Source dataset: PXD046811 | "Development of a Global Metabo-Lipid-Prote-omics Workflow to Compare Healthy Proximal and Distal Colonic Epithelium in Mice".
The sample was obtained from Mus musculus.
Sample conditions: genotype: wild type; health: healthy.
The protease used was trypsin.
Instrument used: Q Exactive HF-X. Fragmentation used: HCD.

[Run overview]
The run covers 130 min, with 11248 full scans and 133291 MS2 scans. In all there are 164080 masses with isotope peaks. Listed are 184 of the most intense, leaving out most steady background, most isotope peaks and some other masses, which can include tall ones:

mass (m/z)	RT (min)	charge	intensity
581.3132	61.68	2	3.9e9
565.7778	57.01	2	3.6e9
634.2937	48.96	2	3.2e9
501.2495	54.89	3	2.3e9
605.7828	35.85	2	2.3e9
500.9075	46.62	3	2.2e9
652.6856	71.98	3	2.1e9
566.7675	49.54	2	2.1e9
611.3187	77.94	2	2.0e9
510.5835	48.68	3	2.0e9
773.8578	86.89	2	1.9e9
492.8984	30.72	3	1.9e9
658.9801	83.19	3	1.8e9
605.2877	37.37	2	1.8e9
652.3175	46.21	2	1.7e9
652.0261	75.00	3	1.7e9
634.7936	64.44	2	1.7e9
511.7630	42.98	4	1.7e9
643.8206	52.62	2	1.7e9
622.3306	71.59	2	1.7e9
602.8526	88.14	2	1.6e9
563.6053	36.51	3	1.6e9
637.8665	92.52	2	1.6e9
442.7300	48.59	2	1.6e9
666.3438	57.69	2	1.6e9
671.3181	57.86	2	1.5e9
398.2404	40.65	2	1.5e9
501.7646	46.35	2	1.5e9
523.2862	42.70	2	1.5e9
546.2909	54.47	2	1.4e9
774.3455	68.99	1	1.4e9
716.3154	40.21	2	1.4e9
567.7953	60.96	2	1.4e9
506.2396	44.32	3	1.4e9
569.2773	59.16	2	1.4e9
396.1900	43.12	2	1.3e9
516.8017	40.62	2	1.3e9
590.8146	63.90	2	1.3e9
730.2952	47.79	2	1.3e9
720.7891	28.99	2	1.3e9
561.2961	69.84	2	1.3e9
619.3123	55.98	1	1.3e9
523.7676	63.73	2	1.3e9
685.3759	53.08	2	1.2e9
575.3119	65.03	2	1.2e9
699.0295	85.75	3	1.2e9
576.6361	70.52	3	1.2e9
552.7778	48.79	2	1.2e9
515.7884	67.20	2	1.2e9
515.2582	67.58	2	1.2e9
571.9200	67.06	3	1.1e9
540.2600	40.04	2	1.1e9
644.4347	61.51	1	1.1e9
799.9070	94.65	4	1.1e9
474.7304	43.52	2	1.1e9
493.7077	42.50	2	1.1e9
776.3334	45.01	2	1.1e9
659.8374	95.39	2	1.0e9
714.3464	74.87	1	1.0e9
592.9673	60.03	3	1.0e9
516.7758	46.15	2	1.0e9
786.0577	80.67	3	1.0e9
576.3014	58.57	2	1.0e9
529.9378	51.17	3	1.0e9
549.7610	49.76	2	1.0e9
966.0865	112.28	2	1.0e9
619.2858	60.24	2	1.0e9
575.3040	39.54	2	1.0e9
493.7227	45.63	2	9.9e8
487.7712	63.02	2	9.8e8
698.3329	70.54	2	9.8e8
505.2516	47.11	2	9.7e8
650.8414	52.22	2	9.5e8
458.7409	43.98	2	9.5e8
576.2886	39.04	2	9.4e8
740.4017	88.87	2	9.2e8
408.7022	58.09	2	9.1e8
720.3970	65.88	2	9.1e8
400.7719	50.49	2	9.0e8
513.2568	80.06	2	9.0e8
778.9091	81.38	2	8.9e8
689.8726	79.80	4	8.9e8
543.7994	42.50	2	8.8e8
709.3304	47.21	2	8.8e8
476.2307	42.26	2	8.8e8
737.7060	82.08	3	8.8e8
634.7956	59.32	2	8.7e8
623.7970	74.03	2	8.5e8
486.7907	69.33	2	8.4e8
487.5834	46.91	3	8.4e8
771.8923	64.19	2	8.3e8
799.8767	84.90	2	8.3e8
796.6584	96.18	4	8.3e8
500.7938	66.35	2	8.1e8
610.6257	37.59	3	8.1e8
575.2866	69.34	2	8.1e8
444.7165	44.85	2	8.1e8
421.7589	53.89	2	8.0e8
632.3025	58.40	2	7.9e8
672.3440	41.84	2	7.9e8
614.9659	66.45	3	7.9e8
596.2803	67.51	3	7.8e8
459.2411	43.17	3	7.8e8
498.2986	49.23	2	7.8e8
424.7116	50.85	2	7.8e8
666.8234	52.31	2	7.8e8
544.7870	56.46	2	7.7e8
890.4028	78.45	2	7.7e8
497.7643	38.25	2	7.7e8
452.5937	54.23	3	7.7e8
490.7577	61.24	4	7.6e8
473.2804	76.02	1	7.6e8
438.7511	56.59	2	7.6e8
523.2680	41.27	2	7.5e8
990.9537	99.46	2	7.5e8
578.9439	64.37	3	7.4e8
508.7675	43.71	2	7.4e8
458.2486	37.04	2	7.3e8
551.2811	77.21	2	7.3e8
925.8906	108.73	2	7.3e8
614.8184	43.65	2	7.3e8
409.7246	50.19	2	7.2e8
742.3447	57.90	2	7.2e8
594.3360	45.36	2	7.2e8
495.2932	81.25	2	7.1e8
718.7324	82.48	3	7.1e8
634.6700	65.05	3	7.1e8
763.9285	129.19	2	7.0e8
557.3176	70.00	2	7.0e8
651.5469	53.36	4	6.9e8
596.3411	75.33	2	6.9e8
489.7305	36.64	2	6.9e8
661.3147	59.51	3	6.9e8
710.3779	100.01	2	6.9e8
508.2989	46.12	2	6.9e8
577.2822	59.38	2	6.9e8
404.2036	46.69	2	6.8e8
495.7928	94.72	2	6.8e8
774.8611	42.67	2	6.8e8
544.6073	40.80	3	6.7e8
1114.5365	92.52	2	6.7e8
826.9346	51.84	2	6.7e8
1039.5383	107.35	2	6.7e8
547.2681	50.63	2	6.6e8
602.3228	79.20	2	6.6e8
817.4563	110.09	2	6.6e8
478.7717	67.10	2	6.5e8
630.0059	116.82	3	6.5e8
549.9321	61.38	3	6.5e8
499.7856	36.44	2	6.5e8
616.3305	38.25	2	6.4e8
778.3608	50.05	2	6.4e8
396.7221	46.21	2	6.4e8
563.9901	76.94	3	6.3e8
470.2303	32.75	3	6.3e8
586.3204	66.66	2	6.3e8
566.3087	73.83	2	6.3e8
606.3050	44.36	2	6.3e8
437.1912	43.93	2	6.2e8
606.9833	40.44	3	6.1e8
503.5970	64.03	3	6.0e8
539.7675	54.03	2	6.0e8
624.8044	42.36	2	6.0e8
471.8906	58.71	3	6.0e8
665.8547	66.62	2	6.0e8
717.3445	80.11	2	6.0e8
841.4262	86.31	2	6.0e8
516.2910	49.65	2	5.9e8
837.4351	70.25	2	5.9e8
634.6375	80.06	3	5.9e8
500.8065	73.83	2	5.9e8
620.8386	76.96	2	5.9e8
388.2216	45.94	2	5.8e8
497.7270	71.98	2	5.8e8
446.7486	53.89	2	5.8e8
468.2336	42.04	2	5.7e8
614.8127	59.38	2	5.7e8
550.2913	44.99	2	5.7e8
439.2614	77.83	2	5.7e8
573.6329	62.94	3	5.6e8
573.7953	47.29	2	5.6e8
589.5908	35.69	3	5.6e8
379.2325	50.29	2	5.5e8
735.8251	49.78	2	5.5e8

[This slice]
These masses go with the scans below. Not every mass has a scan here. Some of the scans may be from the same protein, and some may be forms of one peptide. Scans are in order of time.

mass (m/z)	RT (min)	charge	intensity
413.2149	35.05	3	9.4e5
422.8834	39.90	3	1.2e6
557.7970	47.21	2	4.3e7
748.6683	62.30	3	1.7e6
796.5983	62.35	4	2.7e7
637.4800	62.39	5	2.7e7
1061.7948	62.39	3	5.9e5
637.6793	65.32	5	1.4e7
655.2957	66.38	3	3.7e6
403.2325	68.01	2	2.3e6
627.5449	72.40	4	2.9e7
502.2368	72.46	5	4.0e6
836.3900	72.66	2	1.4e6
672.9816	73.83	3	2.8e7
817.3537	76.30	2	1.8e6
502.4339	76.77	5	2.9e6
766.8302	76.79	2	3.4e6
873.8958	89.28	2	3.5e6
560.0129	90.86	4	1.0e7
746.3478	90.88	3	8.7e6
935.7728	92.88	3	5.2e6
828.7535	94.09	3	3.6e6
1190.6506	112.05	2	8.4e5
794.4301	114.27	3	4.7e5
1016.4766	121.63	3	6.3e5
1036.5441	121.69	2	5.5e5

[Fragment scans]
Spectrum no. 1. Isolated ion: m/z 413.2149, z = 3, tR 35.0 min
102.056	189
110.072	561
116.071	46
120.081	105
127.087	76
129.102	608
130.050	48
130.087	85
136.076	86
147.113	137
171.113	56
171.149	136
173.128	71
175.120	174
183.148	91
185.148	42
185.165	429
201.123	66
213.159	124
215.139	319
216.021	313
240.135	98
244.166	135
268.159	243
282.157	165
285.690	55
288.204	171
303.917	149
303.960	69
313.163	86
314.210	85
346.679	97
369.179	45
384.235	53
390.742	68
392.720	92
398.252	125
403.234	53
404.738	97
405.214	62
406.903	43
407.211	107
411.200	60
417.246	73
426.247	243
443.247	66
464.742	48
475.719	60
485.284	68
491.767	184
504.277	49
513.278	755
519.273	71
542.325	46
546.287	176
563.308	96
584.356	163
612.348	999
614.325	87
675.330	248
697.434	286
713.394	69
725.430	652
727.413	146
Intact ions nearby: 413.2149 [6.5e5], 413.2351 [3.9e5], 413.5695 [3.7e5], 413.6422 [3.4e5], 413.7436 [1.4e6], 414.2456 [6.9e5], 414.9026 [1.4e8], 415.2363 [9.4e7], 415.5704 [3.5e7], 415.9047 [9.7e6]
Proposed sequence: KQGHPGSEELR [favoured]
Source protein: Zinc finger protein 142 (Znf142, G5E869), if the peptide is right
Annotation: 102.06 (imm E) | 110.07 (imm H) | 120.08 (b2-H2O++) | 175.12 (y1) | 240.14 (b2-NH3) | 288.20 (y2) | 346.68 (b7++) | 407.21 (p-H2O+++) | 411.20 (b8++) | 417.25 (y3) | 475.72 (b9++) | 546.29 (y4) | 675.33 (b7-NH3)

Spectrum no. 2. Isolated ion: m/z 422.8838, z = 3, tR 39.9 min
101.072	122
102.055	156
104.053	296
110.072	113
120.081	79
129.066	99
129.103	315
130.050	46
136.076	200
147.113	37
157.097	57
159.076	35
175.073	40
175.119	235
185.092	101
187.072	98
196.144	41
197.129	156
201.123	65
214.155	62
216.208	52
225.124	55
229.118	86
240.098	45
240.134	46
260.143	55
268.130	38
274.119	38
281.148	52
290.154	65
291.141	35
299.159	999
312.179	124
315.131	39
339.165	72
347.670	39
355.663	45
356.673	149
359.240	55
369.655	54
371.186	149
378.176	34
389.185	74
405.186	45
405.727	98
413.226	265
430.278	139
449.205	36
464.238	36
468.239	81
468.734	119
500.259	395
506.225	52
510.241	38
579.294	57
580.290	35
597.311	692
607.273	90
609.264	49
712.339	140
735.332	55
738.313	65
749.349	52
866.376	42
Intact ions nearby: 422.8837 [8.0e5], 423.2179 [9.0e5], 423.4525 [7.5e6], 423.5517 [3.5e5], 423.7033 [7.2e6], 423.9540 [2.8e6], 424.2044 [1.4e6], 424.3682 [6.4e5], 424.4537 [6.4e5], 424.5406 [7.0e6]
Proposed sequence: DSFHHNVAALR [probable]
Source protein: Ferroptosis suppressor protein 1 (Aifm2, Q8BUE4)
Annotation: 110.07 (imm H) | 120.08 (imm F) | 175.07 (a2) | 175.12 (y1) | 359.24 (y3) | 369.66 (b6++) | 430.28 (y4)
Apparently also in the isolation window: MKEYGEQIDPSTHR, charge 4, m/z 423.45; its peaks: 260.14 (b2) | 312.18 (y2) | 389.19 (b3) | 413.23 (y3) | 500.26 (y4) | 597.31 (y5) | 712.34 (y6) | 738.31 (b6) | 866.38 (b7)

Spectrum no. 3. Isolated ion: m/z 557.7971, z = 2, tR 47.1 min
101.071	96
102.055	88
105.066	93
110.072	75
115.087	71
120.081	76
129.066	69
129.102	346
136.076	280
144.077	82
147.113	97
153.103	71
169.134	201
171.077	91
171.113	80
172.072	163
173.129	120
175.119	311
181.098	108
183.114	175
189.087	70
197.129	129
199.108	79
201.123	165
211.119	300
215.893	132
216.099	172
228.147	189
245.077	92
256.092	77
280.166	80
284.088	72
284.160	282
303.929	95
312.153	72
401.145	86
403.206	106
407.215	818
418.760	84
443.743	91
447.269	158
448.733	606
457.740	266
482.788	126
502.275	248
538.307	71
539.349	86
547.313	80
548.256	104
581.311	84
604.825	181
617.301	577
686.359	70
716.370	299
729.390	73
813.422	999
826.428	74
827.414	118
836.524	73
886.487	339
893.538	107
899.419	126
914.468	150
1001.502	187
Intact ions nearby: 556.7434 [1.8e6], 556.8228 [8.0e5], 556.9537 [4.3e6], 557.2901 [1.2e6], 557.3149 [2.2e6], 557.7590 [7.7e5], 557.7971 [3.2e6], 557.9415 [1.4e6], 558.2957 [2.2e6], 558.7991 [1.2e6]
Proposed sequence: ISTPVDVNNR [secure]
Source protein: T-complex protein 1 subunit gamma (Cct3, P80318)
Annotation: 169.13 (int. PV-CO) | 171.08 (int. ST-H2O) | 171.11 (int. TP-CO) | 173.13 (a2) | 175.12 (y1) | 181.10 (int. TP-H2O) | 183.11 (b2-H2O) | 189.09 (int. ST) | 197.13 (int. PV) | 199.11 (int. TP) | 201.12 (b2) | 284.16 (b3-H2O) | 403.21 (y3) | 407.22 (y7++) | 448.73 (y8-H2O++) | 457.74 (y8++) | 502.28 (y4) | 617.30 (y5) | 716.37 (y6) | 813.42 (y7) | 826.43 (b8) | 914.47 (y8) | 1001.50 (y9)

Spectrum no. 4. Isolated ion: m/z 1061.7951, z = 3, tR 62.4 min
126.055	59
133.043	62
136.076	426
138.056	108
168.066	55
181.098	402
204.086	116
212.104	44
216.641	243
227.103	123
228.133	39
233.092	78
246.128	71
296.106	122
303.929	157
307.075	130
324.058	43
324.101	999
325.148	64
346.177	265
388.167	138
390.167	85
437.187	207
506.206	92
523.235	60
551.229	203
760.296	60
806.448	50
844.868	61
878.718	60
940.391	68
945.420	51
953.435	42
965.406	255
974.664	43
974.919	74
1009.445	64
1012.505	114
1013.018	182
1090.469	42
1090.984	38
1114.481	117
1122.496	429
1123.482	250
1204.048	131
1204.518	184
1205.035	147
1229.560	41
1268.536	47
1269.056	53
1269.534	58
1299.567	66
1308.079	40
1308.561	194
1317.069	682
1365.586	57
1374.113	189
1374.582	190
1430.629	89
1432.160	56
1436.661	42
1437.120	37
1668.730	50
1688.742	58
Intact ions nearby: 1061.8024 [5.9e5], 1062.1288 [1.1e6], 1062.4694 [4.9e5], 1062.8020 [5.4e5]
Proposed sequence: YC(cam)LNPEYPELSEPTHNHHPHNYYNSA [probable]
Source protein: Calponin-1 (Cnn1, Q08091)
Annotation: 133.04 (imm C(cam)) | 136.08 (imm Y) | 212.10 (int. NP) | 227.10 (int. PE) | 228.13 (int. LN) | 296.11 (a2) | 324.10 (b2) | 388.17 (int. C(cam)LN) | 390.17 (int. PEY) | 437.19 (b3) | 523.24 (a4) | 551.23 (b4) | 760.30 (b6-NH3) | 844.87 (y14++) | 940.39 (b7) | 965.41 (y8) | 1009.45 (y17++) | 1122.50 (y19++) | 1204.05 (y20++) | 1268.54 (y21++) | 1308.08 (y22-H2O++) | 1308.56 (y22-NH3++) | 1317.07 (y22++) | 1365.59 (b22++) | 1374.11 (y23++) | 1430.63 (y24++) | 1688.74 (y14)

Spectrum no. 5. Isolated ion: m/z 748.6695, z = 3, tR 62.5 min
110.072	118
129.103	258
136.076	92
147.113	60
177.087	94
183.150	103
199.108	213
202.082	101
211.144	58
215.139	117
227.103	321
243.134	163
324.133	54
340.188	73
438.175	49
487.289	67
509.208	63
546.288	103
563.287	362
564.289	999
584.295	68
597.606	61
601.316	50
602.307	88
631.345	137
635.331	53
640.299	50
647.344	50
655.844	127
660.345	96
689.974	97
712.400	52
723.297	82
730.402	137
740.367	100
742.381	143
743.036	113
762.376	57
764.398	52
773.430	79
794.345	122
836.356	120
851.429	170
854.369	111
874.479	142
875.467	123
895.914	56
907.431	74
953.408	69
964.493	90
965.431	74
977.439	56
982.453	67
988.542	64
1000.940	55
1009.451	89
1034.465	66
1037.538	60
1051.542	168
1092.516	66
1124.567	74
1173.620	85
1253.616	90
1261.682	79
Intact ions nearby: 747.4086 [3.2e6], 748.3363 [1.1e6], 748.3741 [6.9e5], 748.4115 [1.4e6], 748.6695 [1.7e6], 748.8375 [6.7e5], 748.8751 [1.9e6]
Proposed sequence: PELSEPTHNHHPHNYYNSA [favoured]
Source protein: Calponin-1 (Cnn1, Q08091), if the peptide is right
Annotation: 110.07 (imm H) | 136.08 (imm Y) | 177.09 (y2) | 199.11 (a2) | 227.10 (b2) | 340.19 (b3) | 640.30 (b11++) | 836.36 (y14-NH3++) | 895.91 (b15++) | 977.44 (b16++) | 1000.94 (y17-NH3++) | 1009.45 (y17++) | 1034.47 (b17++)

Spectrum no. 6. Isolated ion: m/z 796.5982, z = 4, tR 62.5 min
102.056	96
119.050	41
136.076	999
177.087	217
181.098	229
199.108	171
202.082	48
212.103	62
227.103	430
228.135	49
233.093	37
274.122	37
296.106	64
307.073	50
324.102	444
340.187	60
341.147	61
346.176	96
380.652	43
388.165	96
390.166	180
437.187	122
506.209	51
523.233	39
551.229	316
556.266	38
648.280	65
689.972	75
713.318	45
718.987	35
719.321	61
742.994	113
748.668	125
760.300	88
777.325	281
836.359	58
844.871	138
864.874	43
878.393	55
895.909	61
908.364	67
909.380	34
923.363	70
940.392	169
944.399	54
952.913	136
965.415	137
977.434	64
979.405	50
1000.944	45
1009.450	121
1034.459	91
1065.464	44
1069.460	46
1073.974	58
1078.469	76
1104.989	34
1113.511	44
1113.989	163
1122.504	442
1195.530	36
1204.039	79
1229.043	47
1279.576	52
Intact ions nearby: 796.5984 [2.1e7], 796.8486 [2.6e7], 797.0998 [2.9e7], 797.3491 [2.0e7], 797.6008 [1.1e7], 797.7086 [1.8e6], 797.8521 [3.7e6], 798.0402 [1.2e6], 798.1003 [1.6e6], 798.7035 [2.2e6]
Same neutral mass as scan 4, at another charge and at about the same time. Shared peaks include scan 4's b3, b4, b7, y8, y14++, y17++, y19++ and y20++.
Proposed sequence: YC(cam)LNPEYPELSEPTHNHHPHNYYNSA [secure]
Source protein: Calponin-1 (Cnn1, Q08091)
Annotation: 102.06 (imm E) | 136.08 (imm Y) | 177.09 (y2) | 181.10 (int. PT-H2O) | 199.11 (int. PT) | 202.08 (int. NS) | 212.10 (int. NP) | 227.10 (int. PE) | 228.14 (int. LN) | 274.12 (int. C(cam)L) | 296.11 (a2) | 324.10 (b2) | 340.19 (int. PEL) | 341.15 (int. NPE) | 388.17 (int. C(cam)LN) | 390.17 (int. PEY) | 437.19 (b3) | 523.23 (a4) | 551.23 (b4) | 556.27 (int. PELSE) | 648.28 (b5) | 748.67 (y19+++) | 760.30 (b6-NH3) | 777.33 (b6) | 836.36 (y14-NH3++) | 844.87 (y14++) | 878.39 (y22+++) | 909.38 (y15++) | 923.36 (b7-NH3) | 940.39 (b7) | 944.40 (y16-NH3++) | 952.91 (y16++) | 965.42 (y8) | 1000.94 (y17-NH3++) | 1009.45 (y17++) | 1065.46 (y18-NH3++) | 1073.97 (y18++) | 1113.51 (y19-H2O++) | 1113.99 (y19-NH3++) | 1122.50 (y19++) | 1195.53 (y20-NH3++) | 1204.04 (y20++) | 1279.58 (b10)

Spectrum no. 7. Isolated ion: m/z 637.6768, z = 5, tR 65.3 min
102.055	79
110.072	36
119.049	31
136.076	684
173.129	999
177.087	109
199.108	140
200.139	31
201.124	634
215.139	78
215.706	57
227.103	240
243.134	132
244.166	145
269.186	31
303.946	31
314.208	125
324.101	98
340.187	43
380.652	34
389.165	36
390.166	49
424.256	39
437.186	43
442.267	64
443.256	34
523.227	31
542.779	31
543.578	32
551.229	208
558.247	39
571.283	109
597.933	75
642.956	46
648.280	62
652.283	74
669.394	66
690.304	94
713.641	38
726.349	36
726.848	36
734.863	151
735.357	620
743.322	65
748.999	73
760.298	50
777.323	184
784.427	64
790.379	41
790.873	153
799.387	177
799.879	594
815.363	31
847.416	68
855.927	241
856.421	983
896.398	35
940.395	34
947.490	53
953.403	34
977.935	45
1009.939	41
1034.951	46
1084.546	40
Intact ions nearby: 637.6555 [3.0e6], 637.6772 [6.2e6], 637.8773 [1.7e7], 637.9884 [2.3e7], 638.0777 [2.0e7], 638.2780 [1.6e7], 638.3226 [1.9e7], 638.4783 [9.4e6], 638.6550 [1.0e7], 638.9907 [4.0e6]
Proposed sequence: YC(cam)LNPEYPELSEPTHNHHPHNYYN(deam)SA [outside chance]; else YC(cam)LNPEYPELSEPTHNHHPHN(deam)YYNSA [outside chance]; else YC(cam)LNPEYPELSEPTHN(deam)HHPHNYYNSA [outside chance]
Same sequence; the site is what is uncertain.
Source protein: Calponin-1 (Cnn1, Q08091)
Annotation (first sequence): 102.06 (imm E) | 110.07 (imm H) | 136.08 (imm Y) | 177.09 (y2) | 324.10 (b2) | 437.19 (b3) | 551.23 (b4) | 648.28 (b5) | 749.00 (y19+++) | 760.30 (b6-NH3) | 777.32 (b6) | 940.40 (b7) | 953.40 (y16++) | 1009.94 (y17++)

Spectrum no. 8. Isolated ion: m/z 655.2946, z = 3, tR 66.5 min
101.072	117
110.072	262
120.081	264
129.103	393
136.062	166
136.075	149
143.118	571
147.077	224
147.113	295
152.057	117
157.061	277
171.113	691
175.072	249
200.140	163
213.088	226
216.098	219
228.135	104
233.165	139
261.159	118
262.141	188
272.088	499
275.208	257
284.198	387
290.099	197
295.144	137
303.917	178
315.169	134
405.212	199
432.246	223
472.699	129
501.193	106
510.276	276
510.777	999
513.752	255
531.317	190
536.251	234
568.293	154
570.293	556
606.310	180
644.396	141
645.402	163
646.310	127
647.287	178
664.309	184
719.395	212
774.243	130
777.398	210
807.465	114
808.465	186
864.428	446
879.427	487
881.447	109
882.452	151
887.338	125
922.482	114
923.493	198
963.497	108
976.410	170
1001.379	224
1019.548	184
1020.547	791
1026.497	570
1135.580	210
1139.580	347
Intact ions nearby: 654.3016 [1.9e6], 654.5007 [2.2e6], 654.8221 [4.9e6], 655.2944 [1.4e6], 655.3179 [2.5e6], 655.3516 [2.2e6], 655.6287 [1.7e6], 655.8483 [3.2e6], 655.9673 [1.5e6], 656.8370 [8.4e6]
Proposed sequence: MEHC(cam)DTLNVSLQMGSNK [secure]
Source protein: Calponin-1 (Cnn1, Q08091)
Annotation: 101.07 (imm Q) | 110.07 (imm H) | 129.10 (y1-H2O) | 147.11 (y1) | 261.16 (y2) | 405.21 (y4) | 501.19 (b8++) | 536.25 (y5) | 646.31 (y6-H2O) | 647.29 (y6-NH3) | 664.31 (y6) | 774.24 (b6) | 777.40 (y7) | 864.43 (y8) | 887.34 (b7) | 963.50 (y9) | 1001.38 (b8)

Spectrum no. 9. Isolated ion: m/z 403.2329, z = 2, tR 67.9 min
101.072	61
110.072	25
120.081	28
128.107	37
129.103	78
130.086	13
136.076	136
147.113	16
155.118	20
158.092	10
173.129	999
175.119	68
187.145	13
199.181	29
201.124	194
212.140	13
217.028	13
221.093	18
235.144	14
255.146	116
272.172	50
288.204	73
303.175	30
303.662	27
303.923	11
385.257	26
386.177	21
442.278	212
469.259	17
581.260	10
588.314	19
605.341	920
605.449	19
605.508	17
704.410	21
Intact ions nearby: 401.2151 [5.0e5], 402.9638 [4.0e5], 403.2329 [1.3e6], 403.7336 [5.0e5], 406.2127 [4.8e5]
Proposed sequence: TVYGLPR [secure]
Source protein: Calponin-1 (Cnn1, Q08091) (or a close relative)
Annotation: 136.08 (imm Y) | 158.09 (y1-NH3) | 173.13 (a2) | 175.12 (y1) | 201.12 (b2) | 221.09 (int. YG) | 255.15 (y2-NH3) | 272.17 (y2) | 303.18 (y5++) | 385.26 (y3) | 442.28 (y4) | 588.31 (y5-NH3) | 605.34 (y5) | 704.41 (y6)

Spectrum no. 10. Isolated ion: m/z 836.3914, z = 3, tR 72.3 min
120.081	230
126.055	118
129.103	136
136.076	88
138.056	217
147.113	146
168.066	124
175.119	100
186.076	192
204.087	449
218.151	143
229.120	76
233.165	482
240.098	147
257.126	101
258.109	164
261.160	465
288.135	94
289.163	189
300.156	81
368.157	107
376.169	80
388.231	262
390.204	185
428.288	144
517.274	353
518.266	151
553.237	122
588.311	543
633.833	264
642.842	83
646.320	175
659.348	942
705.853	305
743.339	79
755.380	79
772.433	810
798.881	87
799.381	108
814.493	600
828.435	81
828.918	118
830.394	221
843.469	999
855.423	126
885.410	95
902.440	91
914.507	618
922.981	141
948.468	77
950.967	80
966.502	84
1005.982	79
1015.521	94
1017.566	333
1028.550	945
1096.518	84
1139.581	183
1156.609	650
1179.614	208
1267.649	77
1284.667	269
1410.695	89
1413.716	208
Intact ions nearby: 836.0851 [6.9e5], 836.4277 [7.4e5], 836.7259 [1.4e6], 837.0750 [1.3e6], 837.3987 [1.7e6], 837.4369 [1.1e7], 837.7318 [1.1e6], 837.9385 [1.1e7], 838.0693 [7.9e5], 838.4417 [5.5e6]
Proposed sequence: EWGYASHNGPDHWHELYPIAK [probable]
Source protein: Carbonic anhydrase 3 (Ca3, P16015)
Annotation: 129.10 (y1-H2O) | 136.08 (imm Y) | 147.11 (y1) | 218.15 (y2) | 288.14 (a2) | 428.29 (y4) | 830.39 (p-H2O+++) | 950.97 (y16++) | 1096.52 (y19++) | 1139.58 (y9-NH3) | 1156.61 (y9)

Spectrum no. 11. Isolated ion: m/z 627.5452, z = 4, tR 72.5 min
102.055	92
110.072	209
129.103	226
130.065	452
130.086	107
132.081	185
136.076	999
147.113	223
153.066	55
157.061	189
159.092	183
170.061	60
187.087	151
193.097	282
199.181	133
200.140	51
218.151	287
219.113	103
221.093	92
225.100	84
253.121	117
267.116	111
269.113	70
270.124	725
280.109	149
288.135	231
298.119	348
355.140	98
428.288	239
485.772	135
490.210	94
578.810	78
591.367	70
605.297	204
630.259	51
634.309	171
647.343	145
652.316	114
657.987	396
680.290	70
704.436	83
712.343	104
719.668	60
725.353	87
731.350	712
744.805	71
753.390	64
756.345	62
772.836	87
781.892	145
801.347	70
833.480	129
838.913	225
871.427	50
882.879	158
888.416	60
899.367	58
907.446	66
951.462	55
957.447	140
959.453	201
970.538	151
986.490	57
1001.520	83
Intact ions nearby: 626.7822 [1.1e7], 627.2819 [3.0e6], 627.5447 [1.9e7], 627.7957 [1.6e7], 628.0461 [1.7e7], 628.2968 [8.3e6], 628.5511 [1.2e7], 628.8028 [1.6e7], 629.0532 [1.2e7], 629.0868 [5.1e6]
Same neutral mass as scan 10, at another charge and at about the same time. Recurring here: scan 10's y1, y2 and y4.
Proposed sequence: EWGYASHNGPDHWHELYPIAK [secure]
Source protein: Carbonic anhydrase 3 (Ca3, P16015)
Annotation: 102.06 (a1) | 110.07 (imm H) | 129.10 (y1-H2O) | 130.09 (y1-NH3) | 136.08 (imm Y) | 147.11 (y1) | 159.09 (imm W) | 193.10 (int. GY-CO) | 200.14 (y2-H2O) | 218.15 (y2) | 221.09 (int. GY) | 225.10 (int. SH) | 288.14 (a2) | 298.12 (b2-H2O) | 355.14 (b3-H2O) | 428.29 (y4) | 485.77 (y8++) | 578.81 (y9++) | 605.30 (y15+++) | 634.31 (y16+++) | 647.34 (y10++) | 657.99 (y17+++) | 704.44 (y6) | 712.34 (y18+++) | 731.35 (y19+++) | 781.89 (y13++) | 833.48 (y7) | 838.91 (y14++) | 907.45 (y15++) | 970.54 (y8)

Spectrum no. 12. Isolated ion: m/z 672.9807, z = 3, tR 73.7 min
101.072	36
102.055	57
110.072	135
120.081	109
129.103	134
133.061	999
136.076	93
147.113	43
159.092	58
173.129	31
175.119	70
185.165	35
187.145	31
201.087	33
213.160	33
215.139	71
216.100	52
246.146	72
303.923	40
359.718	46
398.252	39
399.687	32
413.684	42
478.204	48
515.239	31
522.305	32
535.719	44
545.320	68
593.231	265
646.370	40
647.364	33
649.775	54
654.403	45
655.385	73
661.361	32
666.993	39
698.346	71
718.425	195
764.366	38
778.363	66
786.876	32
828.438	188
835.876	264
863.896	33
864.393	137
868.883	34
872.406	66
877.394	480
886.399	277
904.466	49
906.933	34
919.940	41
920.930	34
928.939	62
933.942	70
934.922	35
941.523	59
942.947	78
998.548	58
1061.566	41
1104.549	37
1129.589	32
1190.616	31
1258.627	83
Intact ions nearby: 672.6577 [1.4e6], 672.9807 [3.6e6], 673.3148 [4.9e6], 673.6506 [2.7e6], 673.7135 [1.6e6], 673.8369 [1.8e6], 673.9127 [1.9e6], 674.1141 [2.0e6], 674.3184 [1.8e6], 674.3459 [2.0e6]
Proposed sequence: RQIFEPGLGMEHC(cam)DTLN [secure]
Source protein: Calponin-1 (Cnn1, Q08091)
Annotation: 101.07 (imm Q) | 102.06 (imm E) | 110.07 (imm H) | 120.08 (imm F) | 133.06 (y1) | 187.15 (int. TL-CO) | 215.14 (int. TL) | 246.15 (y2) | 398.25 (b3) | 545.32 (b4) | 698.35 (b12++) | 778.36 (b13++) | 828.44 (b7) | 835.88 (b14++) | 877.39 (b15-H2O++) | 886.40 (b15++) | 933.94 (b16-H2O++) | 941.52 (b8) | 942.95 (b16++) | 998.55 (b9) | 1129.59 (b10) | 1258.63 (b11)

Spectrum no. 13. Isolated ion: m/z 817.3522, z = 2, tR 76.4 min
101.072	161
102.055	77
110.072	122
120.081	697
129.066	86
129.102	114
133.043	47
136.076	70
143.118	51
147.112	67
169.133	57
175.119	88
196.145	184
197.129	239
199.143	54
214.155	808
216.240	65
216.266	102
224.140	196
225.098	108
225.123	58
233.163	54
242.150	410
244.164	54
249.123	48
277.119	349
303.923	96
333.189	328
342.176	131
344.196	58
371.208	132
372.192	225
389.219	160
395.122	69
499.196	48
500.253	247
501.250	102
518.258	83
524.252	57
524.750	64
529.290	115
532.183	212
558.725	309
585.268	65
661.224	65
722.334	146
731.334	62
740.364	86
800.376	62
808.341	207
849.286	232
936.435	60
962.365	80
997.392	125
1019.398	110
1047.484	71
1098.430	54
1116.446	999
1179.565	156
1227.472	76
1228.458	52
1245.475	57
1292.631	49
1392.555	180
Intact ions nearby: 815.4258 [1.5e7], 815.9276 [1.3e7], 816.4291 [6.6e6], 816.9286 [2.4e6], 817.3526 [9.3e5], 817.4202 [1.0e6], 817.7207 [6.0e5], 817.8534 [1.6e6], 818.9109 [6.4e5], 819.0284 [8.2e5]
Proposed sequence: QIFEPGLGMEHC(cam)DT [secure]
Source protein: Calponin-1 (Cnn1, Q08091)
Annotation: 101.07 (a1) | 102.06 (y1-H2O) | 110.07 (imm H) | 120.08 (imm F) | 133.04 (imm C(cam)) | 214.16 (a2) | 224.14 (b2-H2O) | 225.12 (b2-NH3) | 242.15 (b2) | 249.12 (int. FE-CO) | 277.12 (int. FE) | 371.21 (b3-H2O) | 372.19 (b3-NH3) | 389.22 (b3) | 395.12 (y3) | 500.25 (b4-H2O) | 518.26 (b4) | 532.18 (y4) | 558.73 (y10++) | 585.27 (int. PGLGME) | 661.22 (y5) | 808.34 (p-H2O++) | 849.29 (y7) | 962.37 (y8) | 1019.40 (y9) | 1098.43 (y10-H2O) | 1116.45 (y10) | 1227.47 (y11-H2O) | 1245.48 (y11) | 1392.56 (y12)

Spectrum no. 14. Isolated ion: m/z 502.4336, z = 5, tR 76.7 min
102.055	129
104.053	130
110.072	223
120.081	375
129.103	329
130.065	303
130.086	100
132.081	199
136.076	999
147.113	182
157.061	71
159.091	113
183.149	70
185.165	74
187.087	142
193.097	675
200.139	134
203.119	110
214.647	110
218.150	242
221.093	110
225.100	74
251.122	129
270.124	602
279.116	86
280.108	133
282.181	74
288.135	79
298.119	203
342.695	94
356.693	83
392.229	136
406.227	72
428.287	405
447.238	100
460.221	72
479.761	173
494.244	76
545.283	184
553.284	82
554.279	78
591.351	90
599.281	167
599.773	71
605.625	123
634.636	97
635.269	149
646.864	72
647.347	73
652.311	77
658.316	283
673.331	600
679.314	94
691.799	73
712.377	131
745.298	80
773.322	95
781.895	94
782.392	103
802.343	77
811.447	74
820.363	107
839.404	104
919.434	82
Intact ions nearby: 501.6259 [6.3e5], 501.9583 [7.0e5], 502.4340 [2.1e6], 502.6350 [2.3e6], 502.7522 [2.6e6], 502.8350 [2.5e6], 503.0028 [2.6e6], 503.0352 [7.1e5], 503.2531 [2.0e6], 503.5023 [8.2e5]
Against scan 10, the neutral mass is about 0.98 Da heavier. The peaks in common include that scan's y1, y2 and y4.
Proposed sequence: EWGYASHN(deam)GPDHWHELYPIAK [probable]
Source protein: Carbonic anhydrase 3 (Ca3, P16015)
Annotation: 102.06 (a1) | 110.07 (imm H) | 129.10 (y1-H2O) | 130.09 (y1-NH3) | 136.08 (imm Y) | 147.11 (y1) | 159.09 (imm W) | 200.14 (y2-H2O) | 214.65 (y4++) | 218.15 (y2) | 282.18 (int. PIA) | 288.14 (a2) | 298.12 (b2-H2O) | 428.29 (y4) | 591.35 (y5) | 605.63 (y15+++) | 634.64 (y16+++) | 647.35 (y10++) | 658.32 (y17+++) | 781.90 (y13++) | 782.39 (y13++ isotope) | 839.40 (y14++)

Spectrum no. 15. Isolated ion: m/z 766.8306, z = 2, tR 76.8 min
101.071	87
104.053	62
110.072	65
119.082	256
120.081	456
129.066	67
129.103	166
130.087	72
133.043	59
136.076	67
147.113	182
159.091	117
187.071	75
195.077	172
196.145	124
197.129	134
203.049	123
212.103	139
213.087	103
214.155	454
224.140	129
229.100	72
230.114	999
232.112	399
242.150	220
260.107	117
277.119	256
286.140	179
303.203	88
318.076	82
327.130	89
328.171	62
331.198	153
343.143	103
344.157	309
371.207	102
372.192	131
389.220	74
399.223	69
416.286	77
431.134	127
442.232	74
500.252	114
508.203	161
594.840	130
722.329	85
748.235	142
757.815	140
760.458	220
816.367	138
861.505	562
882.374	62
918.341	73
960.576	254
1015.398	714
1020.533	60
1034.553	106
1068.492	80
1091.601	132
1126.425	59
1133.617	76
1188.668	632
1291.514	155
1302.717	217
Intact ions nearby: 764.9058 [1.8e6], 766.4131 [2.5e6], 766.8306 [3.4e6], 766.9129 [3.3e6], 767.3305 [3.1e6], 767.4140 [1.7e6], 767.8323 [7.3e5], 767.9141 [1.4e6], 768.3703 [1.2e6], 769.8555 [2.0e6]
Against scan 13, this peptide measures about 101.04 Da lighter. Shared peaks include that scan's b2 and b3. Moved by the same mass, divided by the ion's charge: scan 13's y4 to 431.13 (y3 here), y7 to 748.24 (y6 here), y9 to 918.34 (y8 here), y10 to 1015.40 (y9 here), y10++ to 508.20 (y9++ here).
Proposed sequence: QIFEPGLGMEHC(cam)D [secure]
Source protein: Calponin-1 (Cnn1, Q08091)
Annotation: 101.07 (a1) | 104.05 (imm M) | 110.07 (imm H) | 120.08 (imm F) | 133.04 (imm C(cam)) | 214.16 (a2) | 224.14 (b2-H2O) | 242.15 (b2) | 371.21 (b3-H2O) | 372.19 (b3-NH3) | 389.22 (b3) | 431.13 (y3) | 500.25 (b4-H2O) | 508.20 (y9++) | 748.24 (y6) | 757.82 (p-H2O++) | 918.34 (y8) | 1015.40 (y9) | 1126.43 (y10-H2O) | 1291.51 (y11)

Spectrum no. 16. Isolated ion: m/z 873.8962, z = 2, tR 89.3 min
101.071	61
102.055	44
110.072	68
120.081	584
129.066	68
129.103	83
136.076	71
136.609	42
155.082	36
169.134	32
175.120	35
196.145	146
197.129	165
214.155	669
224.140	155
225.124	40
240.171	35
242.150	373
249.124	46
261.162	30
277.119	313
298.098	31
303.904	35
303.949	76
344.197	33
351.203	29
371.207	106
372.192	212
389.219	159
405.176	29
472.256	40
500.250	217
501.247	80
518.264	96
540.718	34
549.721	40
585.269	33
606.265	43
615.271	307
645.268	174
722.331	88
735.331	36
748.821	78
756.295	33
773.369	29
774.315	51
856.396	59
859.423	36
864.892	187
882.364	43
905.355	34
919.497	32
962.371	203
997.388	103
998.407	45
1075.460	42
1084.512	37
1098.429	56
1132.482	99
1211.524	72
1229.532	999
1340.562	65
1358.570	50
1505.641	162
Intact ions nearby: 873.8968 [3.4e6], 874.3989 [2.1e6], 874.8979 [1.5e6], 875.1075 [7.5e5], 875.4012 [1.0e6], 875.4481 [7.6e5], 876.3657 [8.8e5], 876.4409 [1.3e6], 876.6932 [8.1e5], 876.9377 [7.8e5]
Relative to scan 13, this peptide measures about 113.09 Da heavier. Shared peaks include scan 13's b2, b3 and b4. Moved by the same mass: scan 13's y4 to 645.27 (y5 here), y5 to 774.32 (y6 here), y7 to 962.37 (y8 here), y8 to 1075.46 (y9 here), y9 to 1132.48 (y10 here).
Proposed sequence: QIFEPGLGMEHC(cam)DTL [secure]
Source protein: Calponin-1 (Cnn1, Q08091)
Annotation: 101.07 (a1) | 102.06 (imm E) | 110.07 (imm H) | 120.08 (imm F) | 155.08 (int. PG) | 214.16 (a2) | 224.14 (b2-H2O) | 225.12 (b2-NH3) | 242.15 (b2) | 249.12 (int. FE-CO) | 261.16 (int. IF) | 277.12 (int. FE) | 298.10 (int. HC(cam)) | 371.21 (b3-H2O) | 372.19 (b3-NH3) | 389.22 (b3) | 500.25 (b4-H2O) | 518.26 (b4) | 585.27 (int. PGLGME) | 606.27 (y11-H2O++) | 615.27 (y11++) | 645.27 (y5) | 748.82 (b13-H2O++) | 756.30 (y6-H2O) | 774.32 (y6) | 864.89 (p-H2O++) | 905.36 (y7) | 962.37 (y8) | 1075.46 (y9) | 1084.51 (b10-H2O) | 1132.48 (y10) | 1211.52 (y11-H2O) | 1229.53 (y11) | 1340.56 (y12-H2O) | 1358.57 (y12) | 1505.64 (y13)

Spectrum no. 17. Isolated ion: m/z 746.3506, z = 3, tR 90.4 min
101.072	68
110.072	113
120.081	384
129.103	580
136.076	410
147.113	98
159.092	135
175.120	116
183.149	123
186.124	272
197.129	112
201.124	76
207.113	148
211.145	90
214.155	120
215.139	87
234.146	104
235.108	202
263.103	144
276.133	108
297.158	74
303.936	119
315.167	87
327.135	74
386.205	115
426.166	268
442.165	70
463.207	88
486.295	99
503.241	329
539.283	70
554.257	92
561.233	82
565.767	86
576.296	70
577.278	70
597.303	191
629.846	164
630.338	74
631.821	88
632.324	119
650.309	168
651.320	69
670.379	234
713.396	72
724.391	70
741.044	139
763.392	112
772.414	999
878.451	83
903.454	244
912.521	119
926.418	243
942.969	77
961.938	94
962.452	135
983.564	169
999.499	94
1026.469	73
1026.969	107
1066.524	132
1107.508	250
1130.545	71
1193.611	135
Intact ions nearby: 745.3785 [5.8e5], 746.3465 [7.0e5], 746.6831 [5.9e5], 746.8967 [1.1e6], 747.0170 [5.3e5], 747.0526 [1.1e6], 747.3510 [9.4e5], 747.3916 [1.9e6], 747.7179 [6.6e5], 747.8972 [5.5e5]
Proposed sequence: GKEAPFTHFDPSC(cam)LFPAC(cam)R [probable]
Source protein: Carbonic anhydrase 3 (Ca3, P16015)
Annotation: 110.07 (imm H) | 120.08 (imm F) | 175.12 (y1) | 186.12 (b2) | 297.16 (b3-H2O) | 315.17 (b3) | 386.21 (b4) | 503.24 (y4) | 554.26 (y9++) | 565.77 (b10++) | 650.31 (y5) | 763.39 (y6) | 926.42 (y15++) | 961.94 (y16++) | 1026.47 (y17++) | 1026.97 (y17++ isotope) | 1107.51 (y9)

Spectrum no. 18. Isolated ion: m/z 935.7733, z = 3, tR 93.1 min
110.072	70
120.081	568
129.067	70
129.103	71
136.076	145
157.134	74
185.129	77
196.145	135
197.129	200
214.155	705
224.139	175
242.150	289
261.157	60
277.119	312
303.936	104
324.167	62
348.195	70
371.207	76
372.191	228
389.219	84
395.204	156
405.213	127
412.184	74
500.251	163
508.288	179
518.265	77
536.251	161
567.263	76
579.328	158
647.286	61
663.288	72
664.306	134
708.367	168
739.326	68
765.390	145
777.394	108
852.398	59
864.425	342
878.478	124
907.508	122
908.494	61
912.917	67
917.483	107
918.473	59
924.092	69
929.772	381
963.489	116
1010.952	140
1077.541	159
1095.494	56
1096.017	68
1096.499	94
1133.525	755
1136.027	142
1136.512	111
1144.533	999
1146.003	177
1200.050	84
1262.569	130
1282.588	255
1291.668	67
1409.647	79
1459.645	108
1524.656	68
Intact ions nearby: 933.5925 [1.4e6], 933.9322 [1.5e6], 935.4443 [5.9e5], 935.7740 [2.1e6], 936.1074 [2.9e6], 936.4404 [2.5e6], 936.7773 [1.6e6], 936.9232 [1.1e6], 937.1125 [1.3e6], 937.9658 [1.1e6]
Against scan 8, this peptide measures about 841.44 Da heavier. The peaks in common include scan 8's y2, y4, y5, y6, y7, y8 and y9.
Proposed sequence: QIFEPGLGMEHC(cam)DTLNVSLQMGSNK [secure]
Source protein: Calponin-1 (Cnn1, Q08091)
Annotation: 110.07 (imm H) | 120.08 (imm F) | 129.10 (y1-H2O) | 214.16 (a2) | 224.14 (b2-H2O) | 242.15 (b2) | 261.16 (y2) | 277.12 (int. FE) | 348.20 (y3) | 371.21 (b3-H2O) | 372.19 (b3-NH3) | 389.22 (b3) | 405.21 (y4) | 500.25 (b4-H2O) | 518.27 (b4) | 536.25 (y5) | 647.29 (y6-NH3) | 664.31 (y6) | 777.39 (y7) | 852.40 (y15++) | 864.43 (y8) | 912.92 (b16-H2O++) | 929.77 (p-H2O+++) | 963.49 (y9) | 1010.95 (y18++) | 1077.54 (y10) | 1096.02 (y20++) | 1136.03 (y21-NH3++) | 1144.53 (y21++) | 1200.05 (y22-H2O++) | 1282.59 (y23++) | 1291.67 (y12)

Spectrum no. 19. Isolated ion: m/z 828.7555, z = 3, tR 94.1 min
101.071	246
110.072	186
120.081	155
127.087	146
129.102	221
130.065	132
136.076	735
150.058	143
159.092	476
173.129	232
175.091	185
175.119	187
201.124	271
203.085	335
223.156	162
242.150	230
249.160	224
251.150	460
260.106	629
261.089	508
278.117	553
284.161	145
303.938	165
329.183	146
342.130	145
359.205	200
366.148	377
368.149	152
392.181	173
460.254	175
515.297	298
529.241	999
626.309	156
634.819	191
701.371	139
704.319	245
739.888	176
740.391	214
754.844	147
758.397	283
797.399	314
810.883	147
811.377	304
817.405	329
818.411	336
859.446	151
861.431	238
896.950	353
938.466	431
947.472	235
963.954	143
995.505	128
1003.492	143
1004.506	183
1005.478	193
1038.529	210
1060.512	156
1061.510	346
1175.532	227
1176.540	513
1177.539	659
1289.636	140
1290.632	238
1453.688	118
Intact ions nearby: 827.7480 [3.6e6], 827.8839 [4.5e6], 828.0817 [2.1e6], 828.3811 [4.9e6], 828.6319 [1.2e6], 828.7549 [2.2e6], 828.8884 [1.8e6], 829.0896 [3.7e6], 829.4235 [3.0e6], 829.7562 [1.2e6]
Proposed sequence: HLYDPKLGTDQPLDQATISLQM [probable]
Source protein: Calponin-1 (Cnn1, Q08091)
Annotation: 101.07 (imm Q) | 110.07 (imm H) | 136.08 (imm Y) | 150.06 (y1) | 223.16 (a2) | 251.15 (b2) | 260.11 (y2-H2O) | 261.09 (y2-NH3) | 278.12 (y2) | 329.18 (int. SLQ) | 392.18 (int. LYD) | 529.24 (b4) | 626.31 (b11-NH3++) | 634.82 (b11++) | 739.89 (b13++) | 740.39 (b13++ isotope) | 797.40 (b14++) | 861.43 (b15++) | 896.95 (b16++) | 938.47 (b17-H2O++) | 947.47 (b17++) | 995.51 (b18-NH3++) | 1038.53 (b19-H2O++)

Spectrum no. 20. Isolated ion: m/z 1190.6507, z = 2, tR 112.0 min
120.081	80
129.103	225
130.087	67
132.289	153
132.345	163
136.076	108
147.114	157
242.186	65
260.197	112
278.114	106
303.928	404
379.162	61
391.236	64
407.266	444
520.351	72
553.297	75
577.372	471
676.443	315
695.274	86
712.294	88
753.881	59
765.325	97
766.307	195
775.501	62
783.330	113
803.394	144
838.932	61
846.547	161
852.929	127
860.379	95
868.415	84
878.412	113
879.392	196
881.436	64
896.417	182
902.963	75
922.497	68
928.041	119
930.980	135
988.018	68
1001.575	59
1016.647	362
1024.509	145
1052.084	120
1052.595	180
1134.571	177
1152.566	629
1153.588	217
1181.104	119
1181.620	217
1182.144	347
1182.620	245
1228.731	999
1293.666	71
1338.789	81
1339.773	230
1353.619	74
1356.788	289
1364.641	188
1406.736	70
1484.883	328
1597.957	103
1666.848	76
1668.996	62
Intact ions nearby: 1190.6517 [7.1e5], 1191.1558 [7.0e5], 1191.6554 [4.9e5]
Proposed sequence: YNTFGEALKQPDGIAVVGIFLK [secure]
Source protein: Carbonic anhydrase 3 (Ca3, P16015)
Annotation: 120.08 (imm F) | 129.10 (y1-H2O) | 130.09 (y1-NH3) | 136.08 (imm Y) | 147.11 (y1) | 242.19 (y2-H2O) | 260.20 (y2) | 278.11 (b2) | 379.16 (b3) | 407.27 (y3) | 520.35 (y4) | 553.30 (int. PDGIAV) | 577.37 (y5) | 676.44 (y6) | 695.27 (b6-NH3) | 712.29 (b6) | 765.33 (b7-H2O) | 766.31 (b7-NH3) | 775.50 (y7) | 783.33 (b7) | 803.39 (b15++) | 846.55 (y8) | 852.93 (b16++) | 868.42 (a8) | 878.41 (b8-H2O) | 879.39 (b8-NH3) | 896.42 (b8) | 928.04 (y18++) | 930.98 (b18++) | 1001.58 (y19++) | 1016.65 (y10) | 1024.51 (b9) | 1052.08 (y20++) | 1052.60 (y20++ isotope) | 1134.57 (b10-H2O) | 1152.57 (b10) | 1182.14 (p-NH3++) | 1228.73 (y12) | 1338.79 (y13-H2O) | 1339.77 (y13-NH3) | 1356.79 (y13) | 1364.64 (b12) | 1484.88 (y14) | 1597.96 (y15) | 1669.00 (y16)

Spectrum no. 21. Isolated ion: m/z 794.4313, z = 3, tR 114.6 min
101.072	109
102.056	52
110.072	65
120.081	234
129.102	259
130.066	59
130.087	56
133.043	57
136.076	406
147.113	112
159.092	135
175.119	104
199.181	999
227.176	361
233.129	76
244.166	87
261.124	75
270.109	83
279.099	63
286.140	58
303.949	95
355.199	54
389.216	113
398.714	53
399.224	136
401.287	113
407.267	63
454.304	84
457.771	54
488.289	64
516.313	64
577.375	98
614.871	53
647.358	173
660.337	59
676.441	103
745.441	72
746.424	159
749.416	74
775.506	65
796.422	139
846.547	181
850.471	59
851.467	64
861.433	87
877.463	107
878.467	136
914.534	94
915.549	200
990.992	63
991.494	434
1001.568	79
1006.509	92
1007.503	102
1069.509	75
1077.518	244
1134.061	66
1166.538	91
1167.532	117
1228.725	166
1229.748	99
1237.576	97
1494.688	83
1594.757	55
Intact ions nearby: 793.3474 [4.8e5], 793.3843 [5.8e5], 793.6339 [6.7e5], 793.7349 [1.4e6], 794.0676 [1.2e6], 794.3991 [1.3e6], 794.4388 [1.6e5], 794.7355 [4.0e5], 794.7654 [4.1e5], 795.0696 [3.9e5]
Compared with scan 20, this peptide measures about 0.99 Da heavier. Recurring here: scan 20's y1, y3, y5, y6, y7, y8, y12 and y19++. Shifted by that mass: scan 20's b2 to 279.10.
Proposed sequence: YN(deam)TFGEALKQPDGIAVVGIFLK [probable]
Source protein: Carbonic anhydrase 3 (Ca3, P16015)
Annotation: 101.07 (imm Q) | 102.06 (imm E) | 120.08 (imm F) | 129.10 (y1-H2O) | 130.09 (y1-NH3) | 136.08 (imm Y) | 147.11 (y1) | 270.11 (int. PDG) | 279.10 (b2) | 286.14 (int. DGI) | 407.27 (y3) | 577.38 (y5) | 614.87 (y12++) | 676.44 (y6) | 775.51 (y7) | 846.55 (y8) | 1001.57 (y19++) | 1228.73 (y12)

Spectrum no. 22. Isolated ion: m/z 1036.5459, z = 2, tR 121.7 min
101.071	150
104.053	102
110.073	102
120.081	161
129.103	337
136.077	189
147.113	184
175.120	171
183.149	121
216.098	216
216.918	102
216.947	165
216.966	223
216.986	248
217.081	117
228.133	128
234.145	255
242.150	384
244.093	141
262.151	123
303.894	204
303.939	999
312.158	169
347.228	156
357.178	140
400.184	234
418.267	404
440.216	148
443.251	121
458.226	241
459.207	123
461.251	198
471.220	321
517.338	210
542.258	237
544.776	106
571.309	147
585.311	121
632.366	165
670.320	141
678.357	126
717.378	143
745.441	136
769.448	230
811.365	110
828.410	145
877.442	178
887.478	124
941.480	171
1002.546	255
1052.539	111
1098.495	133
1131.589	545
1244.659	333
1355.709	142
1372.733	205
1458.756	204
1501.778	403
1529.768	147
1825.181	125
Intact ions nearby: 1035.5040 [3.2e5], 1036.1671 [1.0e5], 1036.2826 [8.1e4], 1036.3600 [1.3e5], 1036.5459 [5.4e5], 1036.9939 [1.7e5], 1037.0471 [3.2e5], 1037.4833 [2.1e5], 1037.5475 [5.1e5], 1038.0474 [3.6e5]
Proposed sequence: LQDTLEQIEEQLDVALSK [secure]
Source protein: Syndetin (Vps50, Q8CI71)
Annotation: 101.07 (imm Q) | 129.10 (y1-H2O) | 147.11 (y1) | 216.10 (int. QD-CO) | 217.08 (int. DT) | 234.15 (y2) | 242.15 (b2) | 244.09 (int. QD) | 347.23 (y3) | 357.18 (b3) | 418.27 (y4) | 440.22 (b4-H2O) | 458.23 (b4) | 459.21 (int. DTLE) | 517.34 (y5) | 571.31 (b5) | 632.37 (y6) | 678.36 (y12-NH3++) | 745.44 (y7) | 828.41 (b7) | 1002.55 (y9) | 1052.54 (b9-H2O) | 1131.59 (y10) | 1355.71 (y12-NH3) | 1372.73 (y12) | 1501.78 (y13)

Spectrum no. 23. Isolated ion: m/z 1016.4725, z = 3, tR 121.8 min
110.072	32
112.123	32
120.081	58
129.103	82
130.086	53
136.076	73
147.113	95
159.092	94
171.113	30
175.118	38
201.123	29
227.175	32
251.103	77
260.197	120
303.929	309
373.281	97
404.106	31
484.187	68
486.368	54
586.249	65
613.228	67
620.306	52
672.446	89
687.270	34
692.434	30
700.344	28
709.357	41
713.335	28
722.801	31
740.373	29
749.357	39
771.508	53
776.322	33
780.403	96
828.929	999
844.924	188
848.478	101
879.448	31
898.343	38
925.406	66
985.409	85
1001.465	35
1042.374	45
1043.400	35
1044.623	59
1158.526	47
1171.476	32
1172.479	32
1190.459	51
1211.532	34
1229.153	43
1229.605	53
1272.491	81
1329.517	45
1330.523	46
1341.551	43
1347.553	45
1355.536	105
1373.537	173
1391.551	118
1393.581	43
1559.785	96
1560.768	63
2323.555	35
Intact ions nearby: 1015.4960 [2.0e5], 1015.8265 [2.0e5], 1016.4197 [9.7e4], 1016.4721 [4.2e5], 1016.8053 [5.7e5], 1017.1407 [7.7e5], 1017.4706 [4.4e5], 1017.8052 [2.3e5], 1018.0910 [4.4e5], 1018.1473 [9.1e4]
Proposed sequence: DYW(diox)TYHGSFTTPPC(cam)EEC(cam)IVWLLLK [favoured]
Source protein: Carbonic anhydrase 3 (Ca3, P16015), if the peptide is right
Annotation: 110.07 (imm H) | 120.08 (imm F) | 129.10 (y1-H2O) | 130.09 (y1-NH3) | 136.08 (imm Y) | 147.11 (y1) | 159.09 (imm W) | 227.18 (int. LL) | 251.10 (a2) | 260.20 (y2) | 373.28 (y3) | 484.19 (int. PPC(cam)E) | 486.37 (y4) | 613.23 (int. PPC(cam)EE) | 672.45 (y5) | 687.27 (b11-H2O++) | 771.51 (y6) | 780.40 (y12++) | 828.93 (y13++) | 879.45 (y14++) | 898.34 (b6) | 1042.37 (b8) | 1044.62 (y8) | 1272.49 (b10-H2O) | 1373.54 (b11-H2O) | 1391.55 (b11) | 1559.79 (y12)

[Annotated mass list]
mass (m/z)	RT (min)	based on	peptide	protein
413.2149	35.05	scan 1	KQGHPGSEELR (uncertain)	Znf142, if the peptide is right
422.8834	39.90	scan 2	DSFHHNVAALR	Aifm2
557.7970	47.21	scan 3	ISTPVDVNNR	Cct3
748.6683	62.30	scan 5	PELSEPTHNHHPHNYYNSA (uncertain)	Cnn1, if the peptide is right
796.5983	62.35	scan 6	YC(cam)LNPEYPELSEPTHNHHPHNYYNSA	Cnn1
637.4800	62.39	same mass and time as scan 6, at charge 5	YC(cam)LNPEYPELSEPTHNHHPHNYYNSA	Cnn1
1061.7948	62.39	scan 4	YC(cam)LNPEYPELSEPTHNHHPHNYYNSA	Cnn1
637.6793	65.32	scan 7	YC(cam)LNPEYPELSEPTHNHHPHNYYN(deam)SA (site uncertain)	Cnn1
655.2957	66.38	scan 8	MEHC(cam)DTLNVSLQMGSNK	Cnn1
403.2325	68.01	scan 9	TVYGLPR	Cnn1 (or a close relative)
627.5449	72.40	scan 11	EWGYASHNGPDHWHELYPIAK	Ca3
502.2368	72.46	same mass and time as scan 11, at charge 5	EWGYASHNGPDHWHELYPIAK	Ca3
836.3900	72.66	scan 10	EWGYASHNGPDHWHELYPIAK	Ca3
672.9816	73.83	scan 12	RQIFEPGLGMEHC(cam)DTLN	Cnn1
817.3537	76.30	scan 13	QIFEPGLGMEHC(cam)DT	Cnn1
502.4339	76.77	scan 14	EWGYASHN(deam)GPDHWHELYPIAK	Ca3
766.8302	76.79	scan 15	QIFEPGLGMEHC(cam)D	Cnn1
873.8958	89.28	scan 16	QIFEPGLGMEHC(cam)DTL	Cnn1
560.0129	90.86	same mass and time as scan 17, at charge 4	GKEAPFTHFDPSC(cam)LFPAC(cam)R	Ca3
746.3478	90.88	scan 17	GKEAPFTHFDPSC(cam)LFPAC(cam)R	Ca3
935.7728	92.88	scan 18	QIFEPGLGMEHC(cam)DTLNVSLQMGSNK	Cnn1
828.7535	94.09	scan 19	HLYDPKLGTDQPLDQATISLQM	Cnn1
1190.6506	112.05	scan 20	YNTFGEALKQPDGIAVVGIFLK	Ca3
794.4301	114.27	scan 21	YN(deam)TFGEALKQPDGIAVVGIFLK	Ca3
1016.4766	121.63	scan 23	DYW(diox)TYHGSFTTPPC(cam)EEC(cam)IVWLLLK (uncertain)	Ca3, if the peptide is right
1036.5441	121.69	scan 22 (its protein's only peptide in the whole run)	LQDTLEQIEEQLDVALSK	Vps50 (rests on one peptide)

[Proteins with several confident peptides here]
- Scans 4, 6, 7, 8, 9, 12, 13, 15, 16, 18 and 19: 9 peptides of Calponin-1 (Cnn1, Q08091). These scans cover residues 187-208, 226-251, 259-265 and 272-297 of its 297 residues. 1 of the peptides could also come from a close relative. Scan 5 may belong here too.
- Scans 10, 11, 14, 17, 20 and 21: 3 peptides of Carbonic anhydrase 3 (Ca3, P16015). These scans cover residues 4-24, 127-148 and 170-188 of its 260 residues. Scan 23 may belong here too.